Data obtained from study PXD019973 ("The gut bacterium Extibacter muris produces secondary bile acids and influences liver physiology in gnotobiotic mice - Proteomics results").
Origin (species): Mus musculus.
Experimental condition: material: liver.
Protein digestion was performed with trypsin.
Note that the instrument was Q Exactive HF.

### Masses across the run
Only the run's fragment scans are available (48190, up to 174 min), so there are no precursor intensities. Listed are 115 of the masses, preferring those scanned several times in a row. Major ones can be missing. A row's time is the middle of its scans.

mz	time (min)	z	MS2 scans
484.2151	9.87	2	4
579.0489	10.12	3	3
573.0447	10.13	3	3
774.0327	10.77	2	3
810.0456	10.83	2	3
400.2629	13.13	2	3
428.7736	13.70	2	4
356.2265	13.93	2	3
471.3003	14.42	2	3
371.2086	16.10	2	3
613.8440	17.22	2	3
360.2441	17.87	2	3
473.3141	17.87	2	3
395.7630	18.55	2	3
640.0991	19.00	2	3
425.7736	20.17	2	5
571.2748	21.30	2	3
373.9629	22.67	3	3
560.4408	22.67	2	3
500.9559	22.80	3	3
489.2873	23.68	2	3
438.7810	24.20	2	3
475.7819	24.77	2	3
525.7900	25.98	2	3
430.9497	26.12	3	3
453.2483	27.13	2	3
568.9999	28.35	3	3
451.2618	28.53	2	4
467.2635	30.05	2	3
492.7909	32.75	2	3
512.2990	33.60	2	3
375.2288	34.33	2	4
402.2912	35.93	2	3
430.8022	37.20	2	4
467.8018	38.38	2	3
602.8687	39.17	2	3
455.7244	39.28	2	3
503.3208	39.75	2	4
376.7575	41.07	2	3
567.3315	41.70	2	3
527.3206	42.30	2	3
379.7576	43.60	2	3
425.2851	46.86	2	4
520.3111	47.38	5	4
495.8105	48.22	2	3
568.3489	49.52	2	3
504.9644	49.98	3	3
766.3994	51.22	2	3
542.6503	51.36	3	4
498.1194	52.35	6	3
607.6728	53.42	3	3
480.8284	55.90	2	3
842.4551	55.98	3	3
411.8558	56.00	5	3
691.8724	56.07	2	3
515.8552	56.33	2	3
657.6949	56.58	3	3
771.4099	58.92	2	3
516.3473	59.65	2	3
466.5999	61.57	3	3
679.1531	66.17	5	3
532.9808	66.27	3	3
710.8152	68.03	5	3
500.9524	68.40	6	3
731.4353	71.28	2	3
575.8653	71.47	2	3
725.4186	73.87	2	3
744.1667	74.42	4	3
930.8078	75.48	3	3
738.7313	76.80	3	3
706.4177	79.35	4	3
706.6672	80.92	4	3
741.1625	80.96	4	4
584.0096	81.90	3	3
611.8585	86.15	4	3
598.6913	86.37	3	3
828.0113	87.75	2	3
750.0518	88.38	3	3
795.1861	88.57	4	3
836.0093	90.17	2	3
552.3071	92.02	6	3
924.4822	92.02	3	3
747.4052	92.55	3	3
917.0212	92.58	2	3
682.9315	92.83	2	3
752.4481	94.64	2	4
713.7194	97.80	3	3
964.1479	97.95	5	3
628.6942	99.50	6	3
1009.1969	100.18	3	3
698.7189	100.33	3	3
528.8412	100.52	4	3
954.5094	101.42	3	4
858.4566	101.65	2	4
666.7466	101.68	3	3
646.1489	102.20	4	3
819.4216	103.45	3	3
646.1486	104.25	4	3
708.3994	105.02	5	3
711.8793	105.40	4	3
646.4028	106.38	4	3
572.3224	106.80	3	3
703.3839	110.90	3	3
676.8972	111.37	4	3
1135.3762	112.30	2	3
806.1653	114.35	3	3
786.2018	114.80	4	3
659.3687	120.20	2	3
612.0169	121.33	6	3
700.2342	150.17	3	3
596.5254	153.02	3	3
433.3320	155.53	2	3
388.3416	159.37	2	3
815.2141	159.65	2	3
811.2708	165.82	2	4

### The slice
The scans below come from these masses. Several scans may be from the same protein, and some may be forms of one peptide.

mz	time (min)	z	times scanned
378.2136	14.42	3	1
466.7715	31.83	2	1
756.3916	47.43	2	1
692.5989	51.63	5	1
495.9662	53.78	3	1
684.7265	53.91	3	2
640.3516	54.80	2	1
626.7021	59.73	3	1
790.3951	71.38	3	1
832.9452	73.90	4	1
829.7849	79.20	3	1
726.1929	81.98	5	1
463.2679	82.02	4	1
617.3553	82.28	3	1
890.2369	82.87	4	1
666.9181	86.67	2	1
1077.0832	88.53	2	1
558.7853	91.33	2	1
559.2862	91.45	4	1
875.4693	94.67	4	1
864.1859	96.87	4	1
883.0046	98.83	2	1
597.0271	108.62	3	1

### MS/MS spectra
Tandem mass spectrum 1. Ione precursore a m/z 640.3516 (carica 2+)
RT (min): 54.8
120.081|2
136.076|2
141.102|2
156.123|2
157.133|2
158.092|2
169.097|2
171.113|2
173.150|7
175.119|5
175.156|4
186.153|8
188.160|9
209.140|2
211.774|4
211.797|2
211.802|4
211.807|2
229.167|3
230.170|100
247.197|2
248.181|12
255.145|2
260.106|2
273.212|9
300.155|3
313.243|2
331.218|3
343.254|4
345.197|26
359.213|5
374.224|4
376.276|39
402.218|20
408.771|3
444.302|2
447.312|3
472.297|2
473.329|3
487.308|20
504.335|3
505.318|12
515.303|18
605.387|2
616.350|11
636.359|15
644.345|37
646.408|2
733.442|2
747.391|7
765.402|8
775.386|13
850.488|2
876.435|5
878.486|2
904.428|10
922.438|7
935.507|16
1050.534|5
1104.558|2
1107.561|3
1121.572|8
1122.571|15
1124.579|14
Hits: {"(+229.16)-DGLEMEK(+229.16)": "99%"}
Protein: Translationally-controlled tumor protein (Tpt1, P63028)
Fragment annotation:
intact tag	230.170
y1	376.276
b4	644.345
b1	345.197
a3	487.308
b2	402.218
b3	515.303
y6	935.507
y3	636.359
b5	775.386
y2	505.318
a4	616.350
b6	904.428
y4	765.402
y4-H2O	747.391
a6	876.435
a2	374.224
int GLE	300.155
y5	878.486
int GL	171.113

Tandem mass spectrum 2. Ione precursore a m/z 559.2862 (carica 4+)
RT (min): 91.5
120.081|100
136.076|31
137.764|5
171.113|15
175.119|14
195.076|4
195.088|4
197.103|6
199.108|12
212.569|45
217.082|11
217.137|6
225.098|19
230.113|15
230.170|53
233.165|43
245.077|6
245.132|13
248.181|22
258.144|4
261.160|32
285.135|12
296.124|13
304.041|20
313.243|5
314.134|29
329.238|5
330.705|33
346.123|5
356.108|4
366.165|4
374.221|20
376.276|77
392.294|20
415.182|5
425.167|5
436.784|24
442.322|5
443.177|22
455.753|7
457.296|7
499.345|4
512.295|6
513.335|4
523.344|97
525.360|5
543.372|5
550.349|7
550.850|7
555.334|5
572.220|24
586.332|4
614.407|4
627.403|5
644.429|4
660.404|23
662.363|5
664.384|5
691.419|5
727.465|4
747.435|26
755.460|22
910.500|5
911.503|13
Hits: not identified

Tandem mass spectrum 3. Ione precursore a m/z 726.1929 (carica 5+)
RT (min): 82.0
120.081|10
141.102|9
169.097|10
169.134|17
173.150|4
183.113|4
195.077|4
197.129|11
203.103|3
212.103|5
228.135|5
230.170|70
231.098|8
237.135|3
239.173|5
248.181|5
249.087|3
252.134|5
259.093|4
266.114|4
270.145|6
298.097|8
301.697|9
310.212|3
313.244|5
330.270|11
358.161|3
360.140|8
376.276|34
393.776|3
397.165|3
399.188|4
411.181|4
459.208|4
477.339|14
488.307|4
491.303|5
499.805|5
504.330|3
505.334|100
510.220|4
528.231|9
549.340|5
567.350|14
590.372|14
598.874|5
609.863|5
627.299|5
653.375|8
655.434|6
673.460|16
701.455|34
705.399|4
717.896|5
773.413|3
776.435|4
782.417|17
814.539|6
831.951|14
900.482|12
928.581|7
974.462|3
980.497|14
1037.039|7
Hits: {"K(+229.16)FPVLNPATEEVIC(+57.02)HVEEGDK(+229.16)ADVDK(+229.16)": "98%"}
Protein: Aldehyde dehydrogenase 1A1 (Aldh1a1, P24549) (or a close relative)
Fragment annotation:
b2	505.334
intact tag	230.170
y1	376.276
b4	701.455
int PV-CO	169.134
y10²⁺	782.417
a4	673.460
y3	590.372
y6²⁺	567.350
y11²⁺	831.951
y13²⁺	980.497
a2	477.339
y12²⁺	900.482
a1	330.270
int PV	197.129
int PA	169.097
imm F	120.081
b3²⁺	301.697
int PATEE	528.231
int PA-CO	141.102
y8²⁺	653.375
int TEE	360.140
int TE	231.098
int C(+57.02)H	298.097
y14²⁺	1037.039
b6	928.581
b5	814.539
int PAT	270.145
y9²⁺	717.896
int NP	212.103
int PATEEV	627.299
y2	491.303
int LN	228.135
int PAT-H2O	252.134
y4	705.399
y5	776.435
int EE	259.093
int PATE	399.188
int IC(+57.02)H	411.181
b2-NH3	488.307
int TEEV	459.208
int TE-CO	203.103
int EEV	358.161
int HV	237.135
int C(+57.02)HV	397.165
y10-H2O²⁺	773.413
int PVL	310.212

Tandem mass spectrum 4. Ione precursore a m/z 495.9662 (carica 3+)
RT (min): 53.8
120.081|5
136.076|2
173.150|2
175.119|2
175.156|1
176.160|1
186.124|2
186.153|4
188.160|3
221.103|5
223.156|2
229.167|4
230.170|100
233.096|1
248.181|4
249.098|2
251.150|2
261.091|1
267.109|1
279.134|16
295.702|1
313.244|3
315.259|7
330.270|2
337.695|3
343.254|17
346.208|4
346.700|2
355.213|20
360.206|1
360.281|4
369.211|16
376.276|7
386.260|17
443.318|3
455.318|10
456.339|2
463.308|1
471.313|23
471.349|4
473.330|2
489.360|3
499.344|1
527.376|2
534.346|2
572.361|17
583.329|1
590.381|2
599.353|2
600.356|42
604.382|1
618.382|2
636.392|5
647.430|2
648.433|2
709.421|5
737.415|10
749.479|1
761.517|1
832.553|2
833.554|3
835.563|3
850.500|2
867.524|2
Hits: {"(+229.16)-LQEHLK(+229.16)PY": "99%"}
Protein: Apolipoprotein A-IV (Apoa4, P06728)
Fragment annotation:
intact tag	230.170
b3	600.356
b2	471.313
b1	343.254
a3	572.361
y2	279.134
b4²⁺	369.211
b4	737.415
a1	315.259
a4	709.421
y3	636.392
a2	443.318
b5	850.500
imm Y	136.076
y3-H2O	618.382
b4-H2O²⁺	360.206
y4	749.479
b6²⁺	604.382
b3-NH3	583.329

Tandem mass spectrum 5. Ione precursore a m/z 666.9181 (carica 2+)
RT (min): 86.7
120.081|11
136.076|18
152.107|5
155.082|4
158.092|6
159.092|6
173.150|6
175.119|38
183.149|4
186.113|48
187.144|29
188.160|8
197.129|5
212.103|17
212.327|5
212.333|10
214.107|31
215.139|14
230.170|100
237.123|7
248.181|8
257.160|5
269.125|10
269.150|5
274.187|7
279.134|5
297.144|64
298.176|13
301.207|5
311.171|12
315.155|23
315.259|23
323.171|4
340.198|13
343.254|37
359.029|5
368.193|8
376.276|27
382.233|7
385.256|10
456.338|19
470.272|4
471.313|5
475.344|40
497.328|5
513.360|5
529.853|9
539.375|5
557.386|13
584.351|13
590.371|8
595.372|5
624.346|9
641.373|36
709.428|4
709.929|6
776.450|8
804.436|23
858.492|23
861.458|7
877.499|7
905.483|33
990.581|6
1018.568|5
Hits: {"(+229.16)-LLTWDVK(+229.16)": "99%"}
Protein: Haloacid dehalogenase-like hydrolase domain-containing protein 3 (Hdhd3, Q9CYW4)
Fragment annotation:
intact tag	230.170
y2	475.344
b1	343.254
y1	376.276
a1	315.259
b5	858.492
b2	456.338
b3	557.386
y3	590.371
y4	776.450
y5	877.499
y6	990.581
imm W	159.092
b3-H2O	539.375

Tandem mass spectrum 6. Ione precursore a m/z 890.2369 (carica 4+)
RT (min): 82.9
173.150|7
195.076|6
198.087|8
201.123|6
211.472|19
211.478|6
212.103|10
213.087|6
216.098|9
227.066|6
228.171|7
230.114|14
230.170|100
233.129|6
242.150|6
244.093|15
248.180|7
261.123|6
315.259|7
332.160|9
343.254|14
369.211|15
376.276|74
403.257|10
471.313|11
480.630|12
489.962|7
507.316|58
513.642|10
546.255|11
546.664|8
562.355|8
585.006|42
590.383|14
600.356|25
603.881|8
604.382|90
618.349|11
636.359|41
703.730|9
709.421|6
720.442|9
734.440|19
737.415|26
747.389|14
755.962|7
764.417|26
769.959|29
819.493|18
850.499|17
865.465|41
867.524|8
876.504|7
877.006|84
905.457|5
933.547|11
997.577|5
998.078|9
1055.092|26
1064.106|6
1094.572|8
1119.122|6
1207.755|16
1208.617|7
Against scan 4, this peptide measures about 2072.04 Da heavier. Recurring here: scan 4's b1, b2, b3, b4, b4²⁺, b5 and b6²⁺.
Hits: {"(+229.16)-LQEHLK(+229.16)PYAVDLQDQINTQTQEMK(+229.16)": "99%"}
Protein: Apolipoprotein A-IV (Apoa4, P06728)
Fragment annotation:
intact tag	230.170
b6²⁺	604.382
b11²⁺	877.006
y1	376.276
y2	507.316
b11³⁺	585.006
y5	865.465
y3	636.359
b9²⁺	769.959
b4	737.415
y4	764.417
b14²⁺	1055.092
b3	600.356
b8²⁺	734.440
b10²⁺	819.493
b5	850.499
b6	1207.755
b4²⁺	369.211
int QD	244.093
y4-NH3	747.389
int TQ	230.114
b1	343.254
b2	471.313
b12²⁺	933.547
y3-H2O	618.349
int PYAVD	546.255
b6³⁺	403.257
b9³⁺	513.642
int TQ-H2O	212.103
b13²⁺+i	998.078
int NT	216.098
int PYA	332.160
b14³⁺	703.730
y7	1094.572
b10³⁺	546.664
int NT-H2O	198.087
y8	1208.617
a1	315.259
b8³⁺	489.962
b15²⁺	1119.122
int PY-CO	233.129
int LQ	242.150
a4	709.421
int PY	261.123
b13²⁺	997.577

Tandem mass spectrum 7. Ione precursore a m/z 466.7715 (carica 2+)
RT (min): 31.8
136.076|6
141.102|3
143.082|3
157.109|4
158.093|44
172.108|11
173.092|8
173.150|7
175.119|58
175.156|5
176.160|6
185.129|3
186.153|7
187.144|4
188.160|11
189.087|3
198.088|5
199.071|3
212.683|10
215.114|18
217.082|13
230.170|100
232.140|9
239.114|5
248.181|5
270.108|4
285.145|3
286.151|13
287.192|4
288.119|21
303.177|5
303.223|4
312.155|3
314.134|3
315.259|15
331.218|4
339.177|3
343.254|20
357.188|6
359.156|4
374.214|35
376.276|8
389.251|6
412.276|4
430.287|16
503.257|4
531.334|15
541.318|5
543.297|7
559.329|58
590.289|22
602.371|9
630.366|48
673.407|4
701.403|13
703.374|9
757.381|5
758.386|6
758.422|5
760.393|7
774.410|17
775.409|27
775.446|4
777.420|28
Hits: {"(+229.16)-LSEAAGR": "99%"}
Protein: Peroxisomal biogenesis factor 19 (Pex19, Q8VCI5)
Fragment annotation:
intact tag	230.170
b3	559.329
y1	175.119
b4	630.366
y1-NH3	158.093
y4	374.214
y6	590.289
int SEA	288.119
b1	343.254
y2-NH3	215.114
b2	430.287
a1	315.259
a3	531.334
b5	701.403
int SE	217.082
y3-NH3	286.151
a4	602.371
y2	232.140
y4-NH3	357.188
b3-H2O	541.318
y3	303.177
b6	758.422
int SEA-H2O	270.108
a5	673.407
int SEAA	359.156
b2-H2O	412.276
y5	503.257
y1-H2O	157.109
int SE-H2O	199.071
int SE-CO	189.087
int AA	143.082

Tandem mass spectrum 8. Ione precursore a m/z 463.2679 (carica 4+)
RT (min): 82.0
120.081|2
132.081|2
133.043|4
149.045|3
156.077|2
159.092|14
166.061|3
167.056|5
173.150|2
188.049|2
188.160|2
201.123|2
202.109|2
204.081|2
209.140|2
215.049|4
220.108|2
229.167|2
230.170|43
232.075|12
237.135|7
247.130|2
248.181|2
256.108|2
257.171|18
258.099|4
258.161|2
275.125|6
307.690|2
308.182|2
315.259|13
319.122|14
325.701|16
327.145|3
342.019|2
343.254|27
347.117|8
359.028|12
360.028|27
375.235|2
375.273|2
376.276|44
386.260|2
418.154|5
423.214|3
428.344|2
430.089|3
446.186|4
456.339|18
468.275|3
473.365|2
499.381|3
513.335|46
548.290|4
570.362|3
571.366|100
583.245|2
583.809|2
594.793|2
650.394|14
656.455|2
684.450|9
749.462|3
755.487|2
Hits: {"(+229.16)-ILDIAC(+57.02)WVHHK(+229.16)": "99%"}
Protein: Cathepsin D (Ctsd, P18242)
Fragment annotation:
b3	571.366
y2	513.335
y1	376.276
intact tag	230.170
b1	343.254
y2²⁺	257.171
b2	456.339
y3²⁺	325.701
int C(+57.02)W-CO	319.122
y3	650.394
imm W	159.092
a1	315.259
int AC(+57.02)	232.075
b4	684.450
int C(+57.02)W	347.117
int VH	237.135
int HH	275.125
int AC(+57.02)W	418.154
imm C(cam)	133.043
int C(+57.02)WV	446.186
y6²⁺	548.290
y5²⁺	468.275
y4	749.462
int WVH	423.214
int VH-CO	209.140
y7²⁺	583.809
int HH-CO	247.130
y4²⁺	375.235
a4	656.455
a2	428.344
int AC(+57.02)-CO	204.081
int C(+57.02)WVH	583.245
b5	755.487

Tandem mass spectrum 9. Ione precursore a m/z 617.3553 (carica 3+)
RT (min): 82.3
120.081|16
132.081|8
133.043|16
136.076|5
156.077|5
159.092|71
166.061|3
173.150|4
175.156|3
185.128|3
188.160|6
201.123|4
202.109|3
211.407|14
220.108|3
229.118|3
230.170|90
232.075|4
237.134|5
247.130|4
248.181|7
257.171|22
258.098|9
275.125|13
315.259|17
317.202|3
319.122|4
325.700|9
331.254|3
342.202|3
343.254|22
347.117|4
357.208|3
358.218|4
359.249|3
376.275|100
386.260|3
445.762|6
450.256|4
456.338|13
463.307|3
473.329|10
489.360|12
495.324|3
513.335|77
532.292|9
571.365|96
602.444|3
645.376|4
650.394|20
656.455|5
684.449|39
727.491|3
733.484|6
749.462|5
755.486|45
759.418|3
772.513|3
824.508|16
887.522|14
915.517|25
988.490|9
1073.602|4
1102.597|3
Same neutral mass as scan 8, in a different charge state and at about the same time. Shared peaks include scan 8's b4, b5, y1, y2, y2²⁺, y3, y3²⁺ and y4.
Hits: {"(+229.16)-ILDIAC(+57.02)WVHHK(+229.16)": "99%"}
Protein: Cathepsin D (Ctsd, P18242)
Fragment annotation:
y1	376.275
b3	571.365
intact tag	230.170
y2	513.335
imm W	159.092
b5	755.486
b4	684.449
b6	915.517
b1	343.254
y2²⁺	257.171
y3	650.394
a1	315.259
imm C(cam)	133.043
a6	887.522
int HH	275.125
b2	456.338
y3²⁺	325.700
int VH	237.134
a4	656.455
y4	749.462
int HH-CO	247.130
int AC(+57.02)	232.075
int C(+57.02)W-CO	319.122
int C(+57.02)W	347.117
int LD-CO	201.123
int LD	229.118
int LDI	342.202
y1-NH3	359.249
y2-H2O	495.324
int IA	185.128
a5	727.491

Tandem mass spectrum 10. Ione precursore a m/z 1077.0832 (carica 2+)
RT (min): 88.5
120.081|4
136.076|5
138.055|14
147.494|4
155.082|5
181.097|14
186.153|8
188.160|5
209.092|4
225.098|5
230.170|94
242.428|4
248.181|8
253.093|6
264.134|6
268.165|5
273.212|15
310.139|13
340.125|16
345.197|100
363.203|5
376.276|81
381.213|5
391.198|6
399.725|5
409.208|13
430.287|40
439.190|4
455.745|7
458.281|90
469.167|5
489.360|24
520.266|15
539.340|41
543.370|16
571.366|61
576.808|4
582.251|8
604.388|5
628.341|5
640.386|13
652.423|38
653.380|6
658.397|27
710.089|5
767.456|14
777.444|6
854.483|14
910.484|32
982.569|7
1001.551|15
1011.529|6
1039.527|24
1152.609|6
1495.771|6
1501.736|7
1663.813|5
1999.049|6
Hits: {"(+229.16)-DLISHDELFSDIYK(+229.16)": "99%"}
Protein: Translationally-controlled tumor protein (Tpt1, P63028)
Fragment annotation:
b1	345.197
intact tag	230.170
b2	458.281
y1	376.276
b3	571.366
y2	539.340
a2	430.287
y3	652.423
b6	910.484
b4	658.397
b7	1039.527
a3	543.370
int SHD	340.125
b7²⁺	520.266
y6	1001.551
y4	767.456
y5	854.483
b4-H2O	640.386
b11	1501.736
int HD	253.093
b5-H2O	777.444
a7	1011.529
y10	1495.771
b8	1152.609
int SHDE	469.167
int SH	225.098
imm Y	136.076
imm F	120.081
b8²⁺	576.808

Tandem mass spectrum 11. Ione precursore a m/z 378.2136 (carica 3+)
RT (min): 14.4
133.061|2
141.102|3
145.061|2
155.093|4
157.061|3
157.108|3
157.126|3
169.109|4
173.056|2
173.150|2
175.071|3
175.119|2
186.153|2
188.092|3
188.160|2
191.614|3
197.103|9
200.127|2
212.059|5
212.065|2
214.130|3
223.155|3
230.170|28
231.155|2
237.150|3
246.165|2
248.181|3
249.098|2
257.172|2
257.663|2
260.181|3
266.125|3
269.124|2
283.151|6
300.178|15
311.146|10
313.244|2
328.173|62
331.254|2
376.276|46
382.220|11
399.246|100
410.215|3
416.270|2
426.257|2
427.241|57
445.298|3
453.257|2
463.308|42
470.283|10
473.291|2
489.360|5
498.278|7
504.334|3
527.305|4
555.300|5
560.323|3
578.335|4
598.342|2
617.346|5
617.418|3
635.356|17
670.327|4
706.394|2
Hits: {"RGNVAGDSK(+229.16)": "99%"}
Protein: Elongation factor 1-alpha 1 (Eef1a1, P10126)
Fragment annotation:
a4	399.246
b3	328.173
b4	427.241
y1	376.276
y2	463.308
intact tag	230.170
y4	635.356
a3	300.178
a5	470.283
b3-NH3	311.146
b2-NH3	197.103
b5	498.278
y4-H2O	617.346
b6	555.300
y3	578.335
a6	527.305
b7	670.327
b2	214.130
y2-H2O²⁺	223.155
y2-H2O	445.298
b4-NH3	410.215
y3-H2O	560.323
int GD	173.056
int GD-CO	145.061
y5	706.394

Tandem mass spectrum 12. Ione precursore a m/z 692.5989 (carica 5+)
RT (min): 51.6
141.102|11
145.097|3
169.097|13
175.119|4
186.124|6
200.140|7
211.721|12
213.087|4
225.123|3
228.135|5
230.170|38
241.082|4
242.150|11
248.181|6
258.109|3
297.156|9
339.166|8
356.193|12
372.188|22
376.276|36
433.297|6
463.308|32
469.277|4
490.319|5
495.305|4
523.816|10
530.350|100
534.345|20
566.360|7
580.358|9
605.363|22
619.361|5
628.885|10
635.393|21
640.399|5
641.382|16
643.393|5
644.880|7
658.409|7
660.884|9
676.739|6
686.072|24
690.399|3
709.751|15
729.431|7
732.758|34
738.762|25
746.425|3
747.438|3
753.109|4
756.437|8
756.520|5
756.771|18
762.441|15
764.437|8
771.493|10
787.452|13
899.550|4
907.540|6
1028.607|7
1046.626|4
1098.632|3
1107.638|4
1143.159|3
Hits: {"(+229.16)-K(+229.16)RPETK(+229.16)PSSDLEASALPAQETASK(+229.16) as its M+1 isotope": "85%"}
Protein: Isoform 2 of Protein FAM114A2 (Fam114a2, Q8VE88-2)
Fragment annotation:
intact tag	230.170
y1	376.276
y2	463.308
b14³⁺	738.762
b12³⁺	686.072
b10³⁺	605.363
y4	635.393
y3	534.345
b13³⁺	709.751
b15³⁺	762.441
int PAQ	297.156
y5	764.437
b12²⁺	1028.607
b10²⁺	907.540
b14²⁺	1107.638
y5-H2O	746.425
b14-H2O²⁺	1098.632
b15²⁺	1143.159

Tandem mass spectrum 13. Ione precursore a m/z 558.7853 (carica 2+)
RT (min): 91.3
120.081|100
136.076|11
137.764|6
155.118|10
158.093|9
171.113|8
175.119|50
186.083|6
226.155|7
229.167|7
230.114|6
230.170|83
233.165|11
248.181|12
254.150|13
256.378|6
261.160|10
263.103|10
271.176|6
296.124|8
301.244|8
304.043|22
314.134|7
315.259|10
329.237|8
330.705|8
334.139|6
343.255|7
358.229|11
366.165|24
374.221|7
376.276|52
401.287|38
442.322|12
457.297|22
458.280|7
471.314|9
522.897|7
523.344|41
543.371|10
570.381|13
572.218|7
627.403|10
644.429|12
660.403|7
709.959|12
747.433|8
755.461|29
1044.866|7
Hits: none found

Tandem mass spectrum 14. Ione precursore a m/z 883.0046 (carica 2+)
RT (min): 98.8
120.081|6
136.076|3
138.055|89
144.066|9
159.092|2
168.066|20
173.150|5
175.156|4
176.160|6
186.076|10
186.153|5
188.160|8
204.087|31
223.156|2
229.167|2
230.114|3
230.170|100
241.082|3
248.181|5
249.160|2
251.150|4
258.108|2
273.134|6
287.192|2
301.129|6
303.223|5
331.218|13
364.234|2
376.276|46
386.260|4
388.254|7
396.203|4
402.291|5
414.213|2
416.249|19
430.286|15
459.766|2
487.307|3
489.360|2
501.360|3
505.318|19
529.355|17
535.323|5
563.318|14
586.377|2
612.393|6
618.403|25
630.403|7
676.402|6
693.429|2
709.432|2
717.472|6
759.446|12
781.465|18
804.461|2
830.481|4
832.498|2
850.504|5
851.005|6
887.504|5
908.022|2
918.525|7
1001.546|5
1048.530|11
Hits: {"(+229.16)-WFLQEDVLEK(+229.16)": "99%"}
Protein: Arylacetamide deacetylase (Aadac, Q99PG0)
Fragment annotation:
intact tag	230.170
y1	376.276
y3	618.403
y2	505.318
b1	416.249
b2	563.318
b6	1048.530
a1	388.254
imm F	120.081
y4	717.472
b3	676.402
a2	535.323
y2-H2O	487.307
y5	832.498
b4	804.461
imm W	159.092

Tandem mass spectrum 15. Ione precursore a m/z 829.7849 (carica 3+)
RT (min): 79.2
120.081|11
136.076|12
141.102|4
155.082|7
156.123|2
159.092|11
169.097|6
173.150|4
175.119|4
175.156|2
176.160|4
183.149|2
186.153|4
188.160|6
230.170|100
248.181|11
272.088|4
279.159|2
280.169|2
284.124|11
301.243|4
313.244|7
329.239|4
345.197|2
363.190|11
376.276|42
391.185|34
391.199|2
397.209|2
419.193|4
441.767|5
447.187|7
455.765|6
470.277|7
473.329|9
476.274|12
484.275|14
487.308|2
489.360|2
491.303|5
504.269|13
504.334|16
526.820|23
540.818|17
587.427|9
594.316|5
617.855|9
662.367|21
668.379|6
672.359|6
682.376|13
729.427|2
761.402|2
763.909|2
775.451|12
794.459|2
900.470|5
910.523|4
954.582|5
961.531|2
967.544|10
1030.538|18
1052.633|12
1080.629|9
Hits: {"(+229.16)-K(+229.16)YC(+57.02)GLPGEYWLGNDK(+229.16)": "99%"}
Protein: Fibrinogen beta chain (Fgb, Q8K0E8)
Fragment annotation:
intact tag	230.170
y1	376.276
y4	662.367
b5²⁺	540.818
b4²⁺	484.275
b8²⁺	682.376
imm Y	136.076
a5	1052.633
y5	775.451
imm W	159.092
int PGE	284.124
b4	967.544
b7²⁺	617.855
b5	1080.629
b1	587.427
int PGEY	447.187
b3²⁺	455.765
y2	491.303
b3	910.523
b9²⁺	763.909
y6	961.531
int LPGE	397.209

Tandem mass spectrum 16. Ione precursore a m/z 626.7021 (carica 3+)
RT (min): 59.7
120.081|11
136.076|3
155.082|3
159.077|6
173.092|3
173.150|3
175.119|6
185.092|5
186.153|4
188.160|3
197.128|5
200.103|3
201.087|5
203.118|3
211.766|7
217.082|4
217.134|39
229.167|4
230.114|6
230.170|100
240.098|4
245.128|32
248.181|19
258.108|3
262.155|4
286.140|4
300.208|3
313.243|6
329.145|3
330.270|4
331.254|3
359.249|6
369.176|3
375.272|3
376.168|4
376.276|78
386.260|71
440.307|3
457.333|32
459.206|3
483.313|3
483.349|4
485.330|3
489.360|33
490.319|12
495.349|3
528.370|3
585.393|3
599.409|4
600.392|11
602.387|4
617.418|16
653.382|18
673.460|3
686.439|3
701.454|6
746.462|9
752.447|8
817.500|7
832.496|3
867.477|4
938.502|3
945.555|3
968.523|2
Hits: {"VK(+229.16)PFMTGAAEQIK(+229.16)": "99%"}
Protein: Translationally-controlled tumor protein (Tpt1, P63028)
Fragment annotation:
intact tag	230.170
y1	376.276
y2	489.360
b2	457.333
y3	617.418
imm F	120.081
y3-NH3	600.392
y4	746.462
y5	817.500
b4	701.454
int TGA	230.114
y1-NH3	359.249
int PFM	376.168
y3-H2O	599.409
int K(+229.16)PF	602.387
a4	673.460
int AEQ	329.145
b2-NH3	440.307
b5	832.496
y7	945.555
int GAA	200.103

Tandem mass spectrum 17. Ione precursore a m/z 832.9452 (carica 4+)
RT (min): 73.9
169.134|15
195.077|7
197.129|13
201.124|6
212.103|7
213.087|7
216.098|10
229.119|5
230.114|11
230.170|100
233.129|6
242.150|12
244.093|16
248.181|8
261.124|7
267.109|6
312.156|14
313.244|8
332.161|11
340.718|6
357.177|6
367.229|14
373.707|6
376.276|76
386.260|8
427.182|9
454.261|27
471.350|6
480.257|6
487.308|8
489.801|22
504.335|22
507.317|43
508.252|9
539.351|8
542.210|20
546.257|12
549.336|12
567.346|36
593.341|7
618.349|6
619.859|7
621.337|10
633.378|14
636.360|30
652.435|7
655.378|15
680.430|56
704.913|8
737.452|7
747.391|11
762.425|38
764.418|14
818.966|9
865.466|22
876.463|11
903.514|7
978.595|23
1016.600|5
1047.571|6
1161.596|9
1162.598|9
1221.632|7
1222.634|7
Relative to scan 6, the neutral mass is about 229.17 Da lighter. Shared peaks include that scan's y1, y2, y3, y4 and y5. Shifted by that mass, divided by the ion's charge: that scan's b2 to 242.150, b4 to 508.252, b5 to 621.337, b6 to 978.595, b6²⁺ to 489.801.
Hits: {"LQEHLK(+229.16)PYAVDLQDQINTQTQEMK(+229.16)": "99%"}
Protein: Apolipoprotein A-IV (Apoa4, P06728)
Fragment annotation:
intact tag	230.170
y1	376.276
y2	507.317
b11²⁺	762.425
y3	636.360
b6	978.595
y5	865.466
b6²⁺	489.801
b9²⁺	655.378
y4	764.418
int PYAVD	546.257
b2	242.150
int PYA	332.161
y4-NH3	747.391
b5	621.337
b4	508.252
b12²⁺	818.966
b10²⁺	704.913
a5	593.341
int EHLK(+229.16)	737.452
b8²⁺	619.859
int DLQ	357.177
a4	480.257
y4-H2O²⁺	373.707
y3-H2O	618.349

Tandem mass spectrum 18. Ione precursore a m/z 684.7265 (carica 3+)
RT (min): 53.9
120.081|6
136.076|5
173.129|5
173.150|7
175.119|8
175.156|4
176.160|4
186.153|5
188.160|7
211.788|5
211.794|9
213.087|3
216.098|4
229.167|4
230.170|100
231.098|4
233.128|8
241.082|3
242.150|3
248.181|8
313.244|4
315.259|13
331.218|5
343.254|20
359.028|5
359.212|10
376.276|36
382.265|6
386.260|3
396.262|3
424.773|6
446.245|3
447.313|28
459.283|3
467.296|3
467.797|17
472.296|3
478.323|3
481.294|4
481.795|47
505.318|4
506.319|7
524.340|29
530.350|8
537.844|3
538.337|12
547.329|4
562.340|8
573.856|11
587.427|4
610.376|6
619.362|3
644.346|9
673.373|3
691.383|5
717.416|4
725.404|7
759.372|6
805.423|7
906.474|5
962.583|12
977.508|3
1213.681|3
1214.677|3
Hits: {"(+229.16)-K(+229.16)GFGNIATNEDAK(+229.16)": "99%"}
Protein: Fibrinogen beta chain (Fgb, Q8K0E8)
Fragment annotation:
intact tag	230.170
b5²⁺	481.795
y1	376.276
y2	447.313
b6²⁺	538.337
b5	962.583
b7²⁺	573.856
y3	562.340
y5	805.423
b4²⁺	424.773
imm F	120.081
y4	691.383
y6	906.474
b1	587.427
y7	977.508
y4-H2O	673.373
b3²⁺	396.262

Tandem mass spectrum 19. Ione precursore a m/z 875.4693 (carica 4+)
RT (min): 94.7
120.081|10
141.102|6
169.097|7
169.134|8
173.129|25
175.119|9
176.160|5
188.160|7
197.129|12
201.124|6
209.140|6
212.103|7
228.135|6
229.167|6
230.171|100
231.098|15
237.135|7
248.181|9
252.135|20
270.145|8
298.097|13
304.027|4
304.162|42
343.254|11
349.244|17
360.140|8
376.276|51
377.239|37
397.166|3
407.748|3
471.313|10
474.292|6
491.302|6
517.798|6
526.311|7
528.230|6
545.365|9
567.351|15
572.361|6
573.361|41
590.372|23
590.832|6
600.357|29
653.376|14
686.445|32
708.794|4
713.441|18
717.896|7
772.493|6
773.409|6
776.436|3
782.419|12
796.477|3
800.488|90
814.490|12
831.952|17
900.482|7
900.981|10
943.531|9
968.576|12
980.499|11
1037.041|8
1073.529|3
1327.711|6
Against scan 3, the neutral mass is about 128.08 Da lighter. Recurring here: that scan's y6²⁺, y8²⁺, y9²⁺, y10²⁺, y11²⁺, y12²⁺, y13²⁺ and y14²⁺. Shifted by that mass: scan 3's b4 to 573.361 (b3 here), b5 to 686.445 (b4 here), b6 to 800.488 (b5 here).
Hits: {"(+229.16)-FPVLNPATEEVIC(+57.02)HVEEGDK(+229.16)ADVDK(+229.16)": "99%"}
Protein: Aldehyde dehydrogenase 1A1 (Aldh1a1, P24549) (or a close relative)
Fragment annotation:
intact tag	230.171
b5	800.488
y1	376.276
b3	573.361
b1	377.239
b4	686.445
y3	590.372
int PAT-H2O	252.135
a1	349.244
y11²⁺	831.952
int TE	231.098
y6²⁺	567.351
y8²⁺	653.376
int C(+57.02)H	298.097
y10²⁺	782.419
int PV	197.129
b7	968.576
y13²⁺	980.499
imm F	120.081
y12²⁺+i	900.981
a3	545.365
int TEE	360.140
int PV-CO	169.134
int PAT	270.145
y14²⁺	1037.041
int PA	169.097
y12²⁺	900.482
int HV	237.135
int NP	212.103
y9²⁺	717.896
a5	772.493
b2	474.292
int PA-CO	141.102
int LN	228.135
y2	491.302
y10-H2O²⁺	773.409
b10	1327.711
int PATEE	528.230
int HV-CO	209.140
y3-H2O	572.361
int C(+57.02)HV	397.166
y5	776.436

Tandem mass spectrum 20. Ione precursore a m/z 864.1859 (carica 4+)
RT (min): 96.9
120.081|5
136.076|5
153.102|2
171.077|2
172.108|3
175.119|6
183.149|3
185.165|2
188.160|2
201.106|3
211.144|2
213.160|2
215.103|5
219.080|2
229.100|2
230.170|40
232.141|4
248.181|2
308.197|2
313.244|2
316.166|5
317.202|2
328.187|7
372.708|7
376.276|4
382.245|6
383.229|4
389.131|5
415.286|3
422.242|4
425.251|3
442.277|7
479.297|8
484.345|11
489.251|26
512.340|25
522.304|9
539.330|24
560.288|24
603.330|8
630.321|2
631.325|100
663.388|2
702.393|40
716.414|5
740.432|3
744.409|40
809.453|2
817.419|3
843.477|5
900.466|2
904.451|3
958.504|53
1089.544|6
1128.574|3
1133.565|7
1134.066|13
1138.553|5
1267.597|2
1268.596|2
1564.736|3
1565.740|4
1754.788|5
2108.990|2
Hits: {"(+229.16)-SGDAAIVDMVPGK(+229.16)PMC(+57.02)VESFSDYPPLGR": "99%"}
Protein: Elongation factor 1-alpha 1 (Eef1a1, P10126)
Fragment annotation:
b5	631.325
b8	958.504
intact tag	230.170
y6	702.393
b6	744.409
b3	489.251
int PGK(+229.16)	512.340
b4	560.288
y5	539.330
y18²⁺+i	1134.066
y5-NH3	522.304
a5	603.330
y18²⁺	1133.565
y4	442.277
int IVD	328.187
y1	175.119
b9	1089.544
int VD	215.103
y10	1138.553
y15	1754.788
imm F	120.081
a6	716.414
int PMC(+57.02)	389.131
b7	843.477
imm Y	136.076
y2	232.141
int GK(+229.16)	415.286
int PL-CO	183.149
y8	904.451
y7	817.419
int PM-CO	201.106
int PGK(+229.16)PM	740.432
y4-NH3	425.251
int PPL	308.197
y11+i	1268.596
b1	317.202
y11	1267.597
int PM	229.100
int IV	213.160
int PGK(+229.16)PMC(+57.02)	900.466
int PL	211.144
int IV-CO	185.165

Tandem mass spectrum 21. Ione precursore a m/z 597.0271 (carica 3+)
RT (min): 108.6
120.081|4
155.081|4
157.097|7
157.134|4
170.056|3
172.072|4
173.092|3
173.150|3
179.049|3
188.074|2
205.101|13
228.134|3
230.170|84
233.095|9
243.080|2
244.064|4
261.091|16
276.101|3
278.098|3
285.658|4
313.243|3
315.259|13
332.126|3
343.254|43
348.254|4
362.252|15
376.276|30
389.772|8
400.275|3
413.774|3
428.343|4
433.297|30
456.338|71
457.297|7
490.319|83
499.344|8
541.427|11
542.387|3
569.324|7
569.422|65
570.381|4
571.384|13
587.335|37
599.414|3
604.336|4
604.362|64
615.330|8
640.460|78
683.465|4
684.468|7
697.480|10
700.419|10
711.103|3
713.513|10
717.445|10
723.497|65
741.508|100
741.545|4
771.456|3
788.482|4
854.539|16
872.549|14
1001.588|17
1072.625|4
Hits: {"(+229.16)-LLLATMEALNGGK(+229.16)": "99%"}
Protein: Aldehyde dehydrogenase 1A1 (Aldh1a1, P24549)
Fragment annotation:
b5	741.508
intact tag	230.170
y3	490.319
b4	640.460
b2	456.338
b5-H2O	723.497
b3	569.422
y4	604.362
b1	343.254
y4-NH3	587.335
y2	433.297
y1	376.276
b7	1001.588
b6-H2O	854.539
int ME	261.091
b6	872.549
a1	315.259
int TM-CO	205.101
a3	541.427
y5	717.445
a5	713.513
y5-NH3	700.419
int TM	233.095
int AT-H2O	155.081
b8	1072.625
a2	428.343
int NG	172.072
y6	788.482
int AT	173.092
int MEA	332.126
y6-NH3	771.456
int LN	228.134
int ME-H2O	243.080

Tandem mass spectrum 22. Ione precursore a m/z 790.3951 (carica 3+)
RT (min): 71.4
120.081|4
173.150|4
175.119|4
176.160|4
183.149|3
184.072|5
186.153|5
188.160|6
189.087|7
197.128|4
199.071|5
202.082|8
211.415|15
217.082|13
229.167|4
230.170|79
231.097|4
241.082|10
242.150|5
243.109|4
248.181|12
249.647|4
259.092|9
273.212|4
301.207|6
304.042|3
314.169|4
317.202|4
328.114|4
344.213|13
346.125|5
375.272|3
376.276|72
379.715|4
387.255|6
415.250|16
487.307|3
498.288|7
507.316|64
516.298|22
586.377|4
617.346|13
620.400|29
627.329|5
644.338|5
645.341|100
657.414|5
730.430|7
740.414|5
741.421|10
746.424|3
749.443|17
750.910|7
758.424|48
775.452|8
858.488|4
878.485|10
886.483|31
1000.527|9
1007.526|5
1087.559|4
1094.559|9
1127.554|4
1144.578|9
Hits: {"(+229.16)-NATELQNSGMSEEELMK(+229.16)": "99%"}
Protein: Peroxisomal biogenesis factor 19 (Pex19, Q8VCI5)
Fragment annotation:
b4	645.341
intact tag	230.170
y1	376.276
y2	507.316
b5	758.424
b6	886.483
y3	620.400
b3	516.298
y4	749.443
b2	415.250
int SE	217.082
b1	344.213
a4	617.346
y5	878.485
int EE-H2O	241.082
b7	1000.527
int EE	259.092
y7	1094.559
b9	1144.578
int NS	202.082
int SE-CO	189.087
b3-H2O	498.288
a5	730.430
a2	387.255
b5-H2O	740.414
y6	1007.526
b4-H2O	627.329
int LQ	242.150
int SEE	346.125
int NS-H2O	184.072
int SE-H2O	199.071
int TE	231.097
b9-NH3	1127.554
b8	1087.559
a6	858.488
int QN	243.109
int SEE-H2O	328.114

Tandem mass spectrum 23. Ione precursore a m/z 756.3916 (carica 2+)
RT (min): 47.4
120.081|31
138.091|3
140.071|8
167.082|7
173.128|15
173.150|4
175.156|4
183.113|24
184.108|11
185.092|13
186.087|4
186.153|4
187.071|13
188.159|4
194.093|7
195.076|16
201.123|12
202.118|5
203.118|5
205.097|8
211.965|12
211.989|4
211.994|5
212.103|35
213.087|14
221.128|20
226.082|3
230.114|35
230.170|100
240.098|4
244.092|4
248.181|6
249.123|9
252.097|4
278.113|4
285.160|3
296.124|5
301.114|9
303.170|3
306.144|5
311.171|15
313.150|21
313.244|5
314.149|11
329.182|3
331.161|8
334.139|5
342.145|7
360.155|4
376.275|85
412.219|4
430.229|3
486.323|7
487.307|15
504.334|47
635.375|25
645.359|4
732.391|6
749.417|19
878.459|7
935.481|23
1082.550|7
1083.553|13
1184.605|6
Hits: {"VTQTFGENMQK(+229.16)": "99%"}
Protein: Apolipoprotein A-IV (Apoa4, P06728)
Fragment annotation:
intact tag	230.170
y1	376.275
y2	504.334
int TQ	230.114
int TQ-H2O	212.103
imm F	120.081
y3	635.375
b2-H2O	183.113
y6	935.481
int TQT-H2O	313.150
int TF-CO	221.128
y4	749.417
y2-NH3	487.307
b3-H2O	311.171
a2	173.128
int GE	187.071
b2	201.123
int TF	249.123
int GEN	301.114
int TQT	331.161
int FG	205.097
y2-H2O	486.323
y5	878.459
y7	1082.550
y4-NH3	732.391
int TQ-CO	202.118
int TFG	306.144
int FGE	334.139
int EN	244.092
b4-H2O	412.219
int EN-H2O	226.082
b4	430.229
b3	329.182

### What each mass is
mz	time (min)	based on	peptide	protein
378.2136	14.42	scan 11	RGNVAGDSK(+229.16)	Eef1a1
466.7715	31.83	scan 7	(+229.16)-LSEAAGR	Pex19
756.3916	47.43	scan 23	VTQTFGENMQK(+229.16)	Apoa4
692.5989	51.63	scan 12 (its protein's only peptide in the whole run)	(+229.16)-K(+229.16)RPETK(+229.16)PSSDLEASALPAQETASK(+229.16) as its M+1 isotope	Fam114a2 (rests on one peptide)
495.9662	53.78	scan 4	(+229.16)-LQEHLK(+229.16)PY	Apoa4
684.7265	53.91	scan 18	(+229.16)-K(+229.16)GFGNIATNEDAK(+229.16)	Fgb
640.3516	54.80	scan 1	(+229.16)-DGLEMEK(+229.16)	Tpt1
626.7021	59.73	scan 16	VK(+229.16)PFMTGAAEQIK(+229.16)	Tpt1
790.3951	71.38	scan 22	(+229.16)-NATELQNSGMSEEELMK(+229.16)	Pex19
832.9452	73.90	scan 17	LQEHLK(+229.16)PYAVDLQDQINTQTQEMK(+229.16)	Apoa4
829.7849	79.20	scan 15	(+229.16)-K(+229.16)YC(+57.02)GLPGEYWLGNDK(+229.16)	Fgb
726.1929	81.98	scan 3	K(+229.16)FPVLNPATEEVIC(+57.02)HVEEGDK(+229.16)ADVDK(+229.16)	Aldh1a1 (or a close relative)
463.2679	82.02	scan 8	(+229.16)-ILDIAC(+57.02)WVHHK(+229.16)	Ctsd
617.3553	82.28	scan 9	(+229.16)-ILDIAC(+57.02)WVHHK(+229.16)	Ctsd
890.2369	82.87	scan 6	(+229.16)-LQEHLK(+229.16)PYAVDLQDQINTQTQEMK(+229.16)	Apoa4
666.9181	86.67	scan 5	(+229.16)-LLTWDVK(+229.16)	Hdhd3
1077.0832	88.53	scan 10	(+229.16)-DLISHDELFSDIYK(+229.16)	Tpt1
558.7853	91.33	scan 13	unassigned	-
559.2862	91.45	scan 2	unassigned	-
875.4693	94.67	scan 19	(+229.16)-FPVLNPATEEVIC(+57.02)HVEEGDK(+229.16)ADVDK(+229.16)	Aldh1a1 (or a close relative)
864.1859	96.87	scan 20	(+229.16)-SGDAAIVDMVPGK(+229.16)PMC(+57.02)VESFSDYPPLGR	Eef1a1
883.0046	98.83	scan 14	(+229.16)-WFLQEDVLEK(+229.16)	Aadac
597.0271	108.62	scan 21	(+229.16)-LLLATMEALNGGK(+229.16)	Aldh1a1

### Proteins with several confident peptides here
- Scans 1, 10 and 16: 3 peptides of Translationally-controlled tumor protein (Tpt1, P63028). These scans cover residues 6-19, 111-123 and 165-171 of its 172 residues.
- Scans 3, 19 and 21: 3 peptides of Aldehyde dehydrogenase 1A1 (Aldh1a1, P24549). These scans cover residues 37-62 and 101-113 of its 501 residues. 2 of the peptides could also come from a close relative.
- Scans 4, 6, 17 and 23: 3 peptides of Apolipoprotein A-IV (Apoa4, P06728). These scans cover residues 120-154 of its 395 residues.
- Scans 7 and 22: 2 peptides of Peroxisomal biogenesis factor 19 (Pex19, Q8VCI5). These scans cover residues 108-114 and 139-155 of its 299 residues.
- Scans 11 and 20: 2 peptides of Elongation factor 1-alpha 1 (Eef1a1, P10126). These scans cover residues 322-330 and 396-423 of its 462 residues.
- Scans 15 and 18: 2 peptides of Fibrinogen beta chain (Fgb, Q8K0E8). These scans cover residues 291-318 of its 481 residues.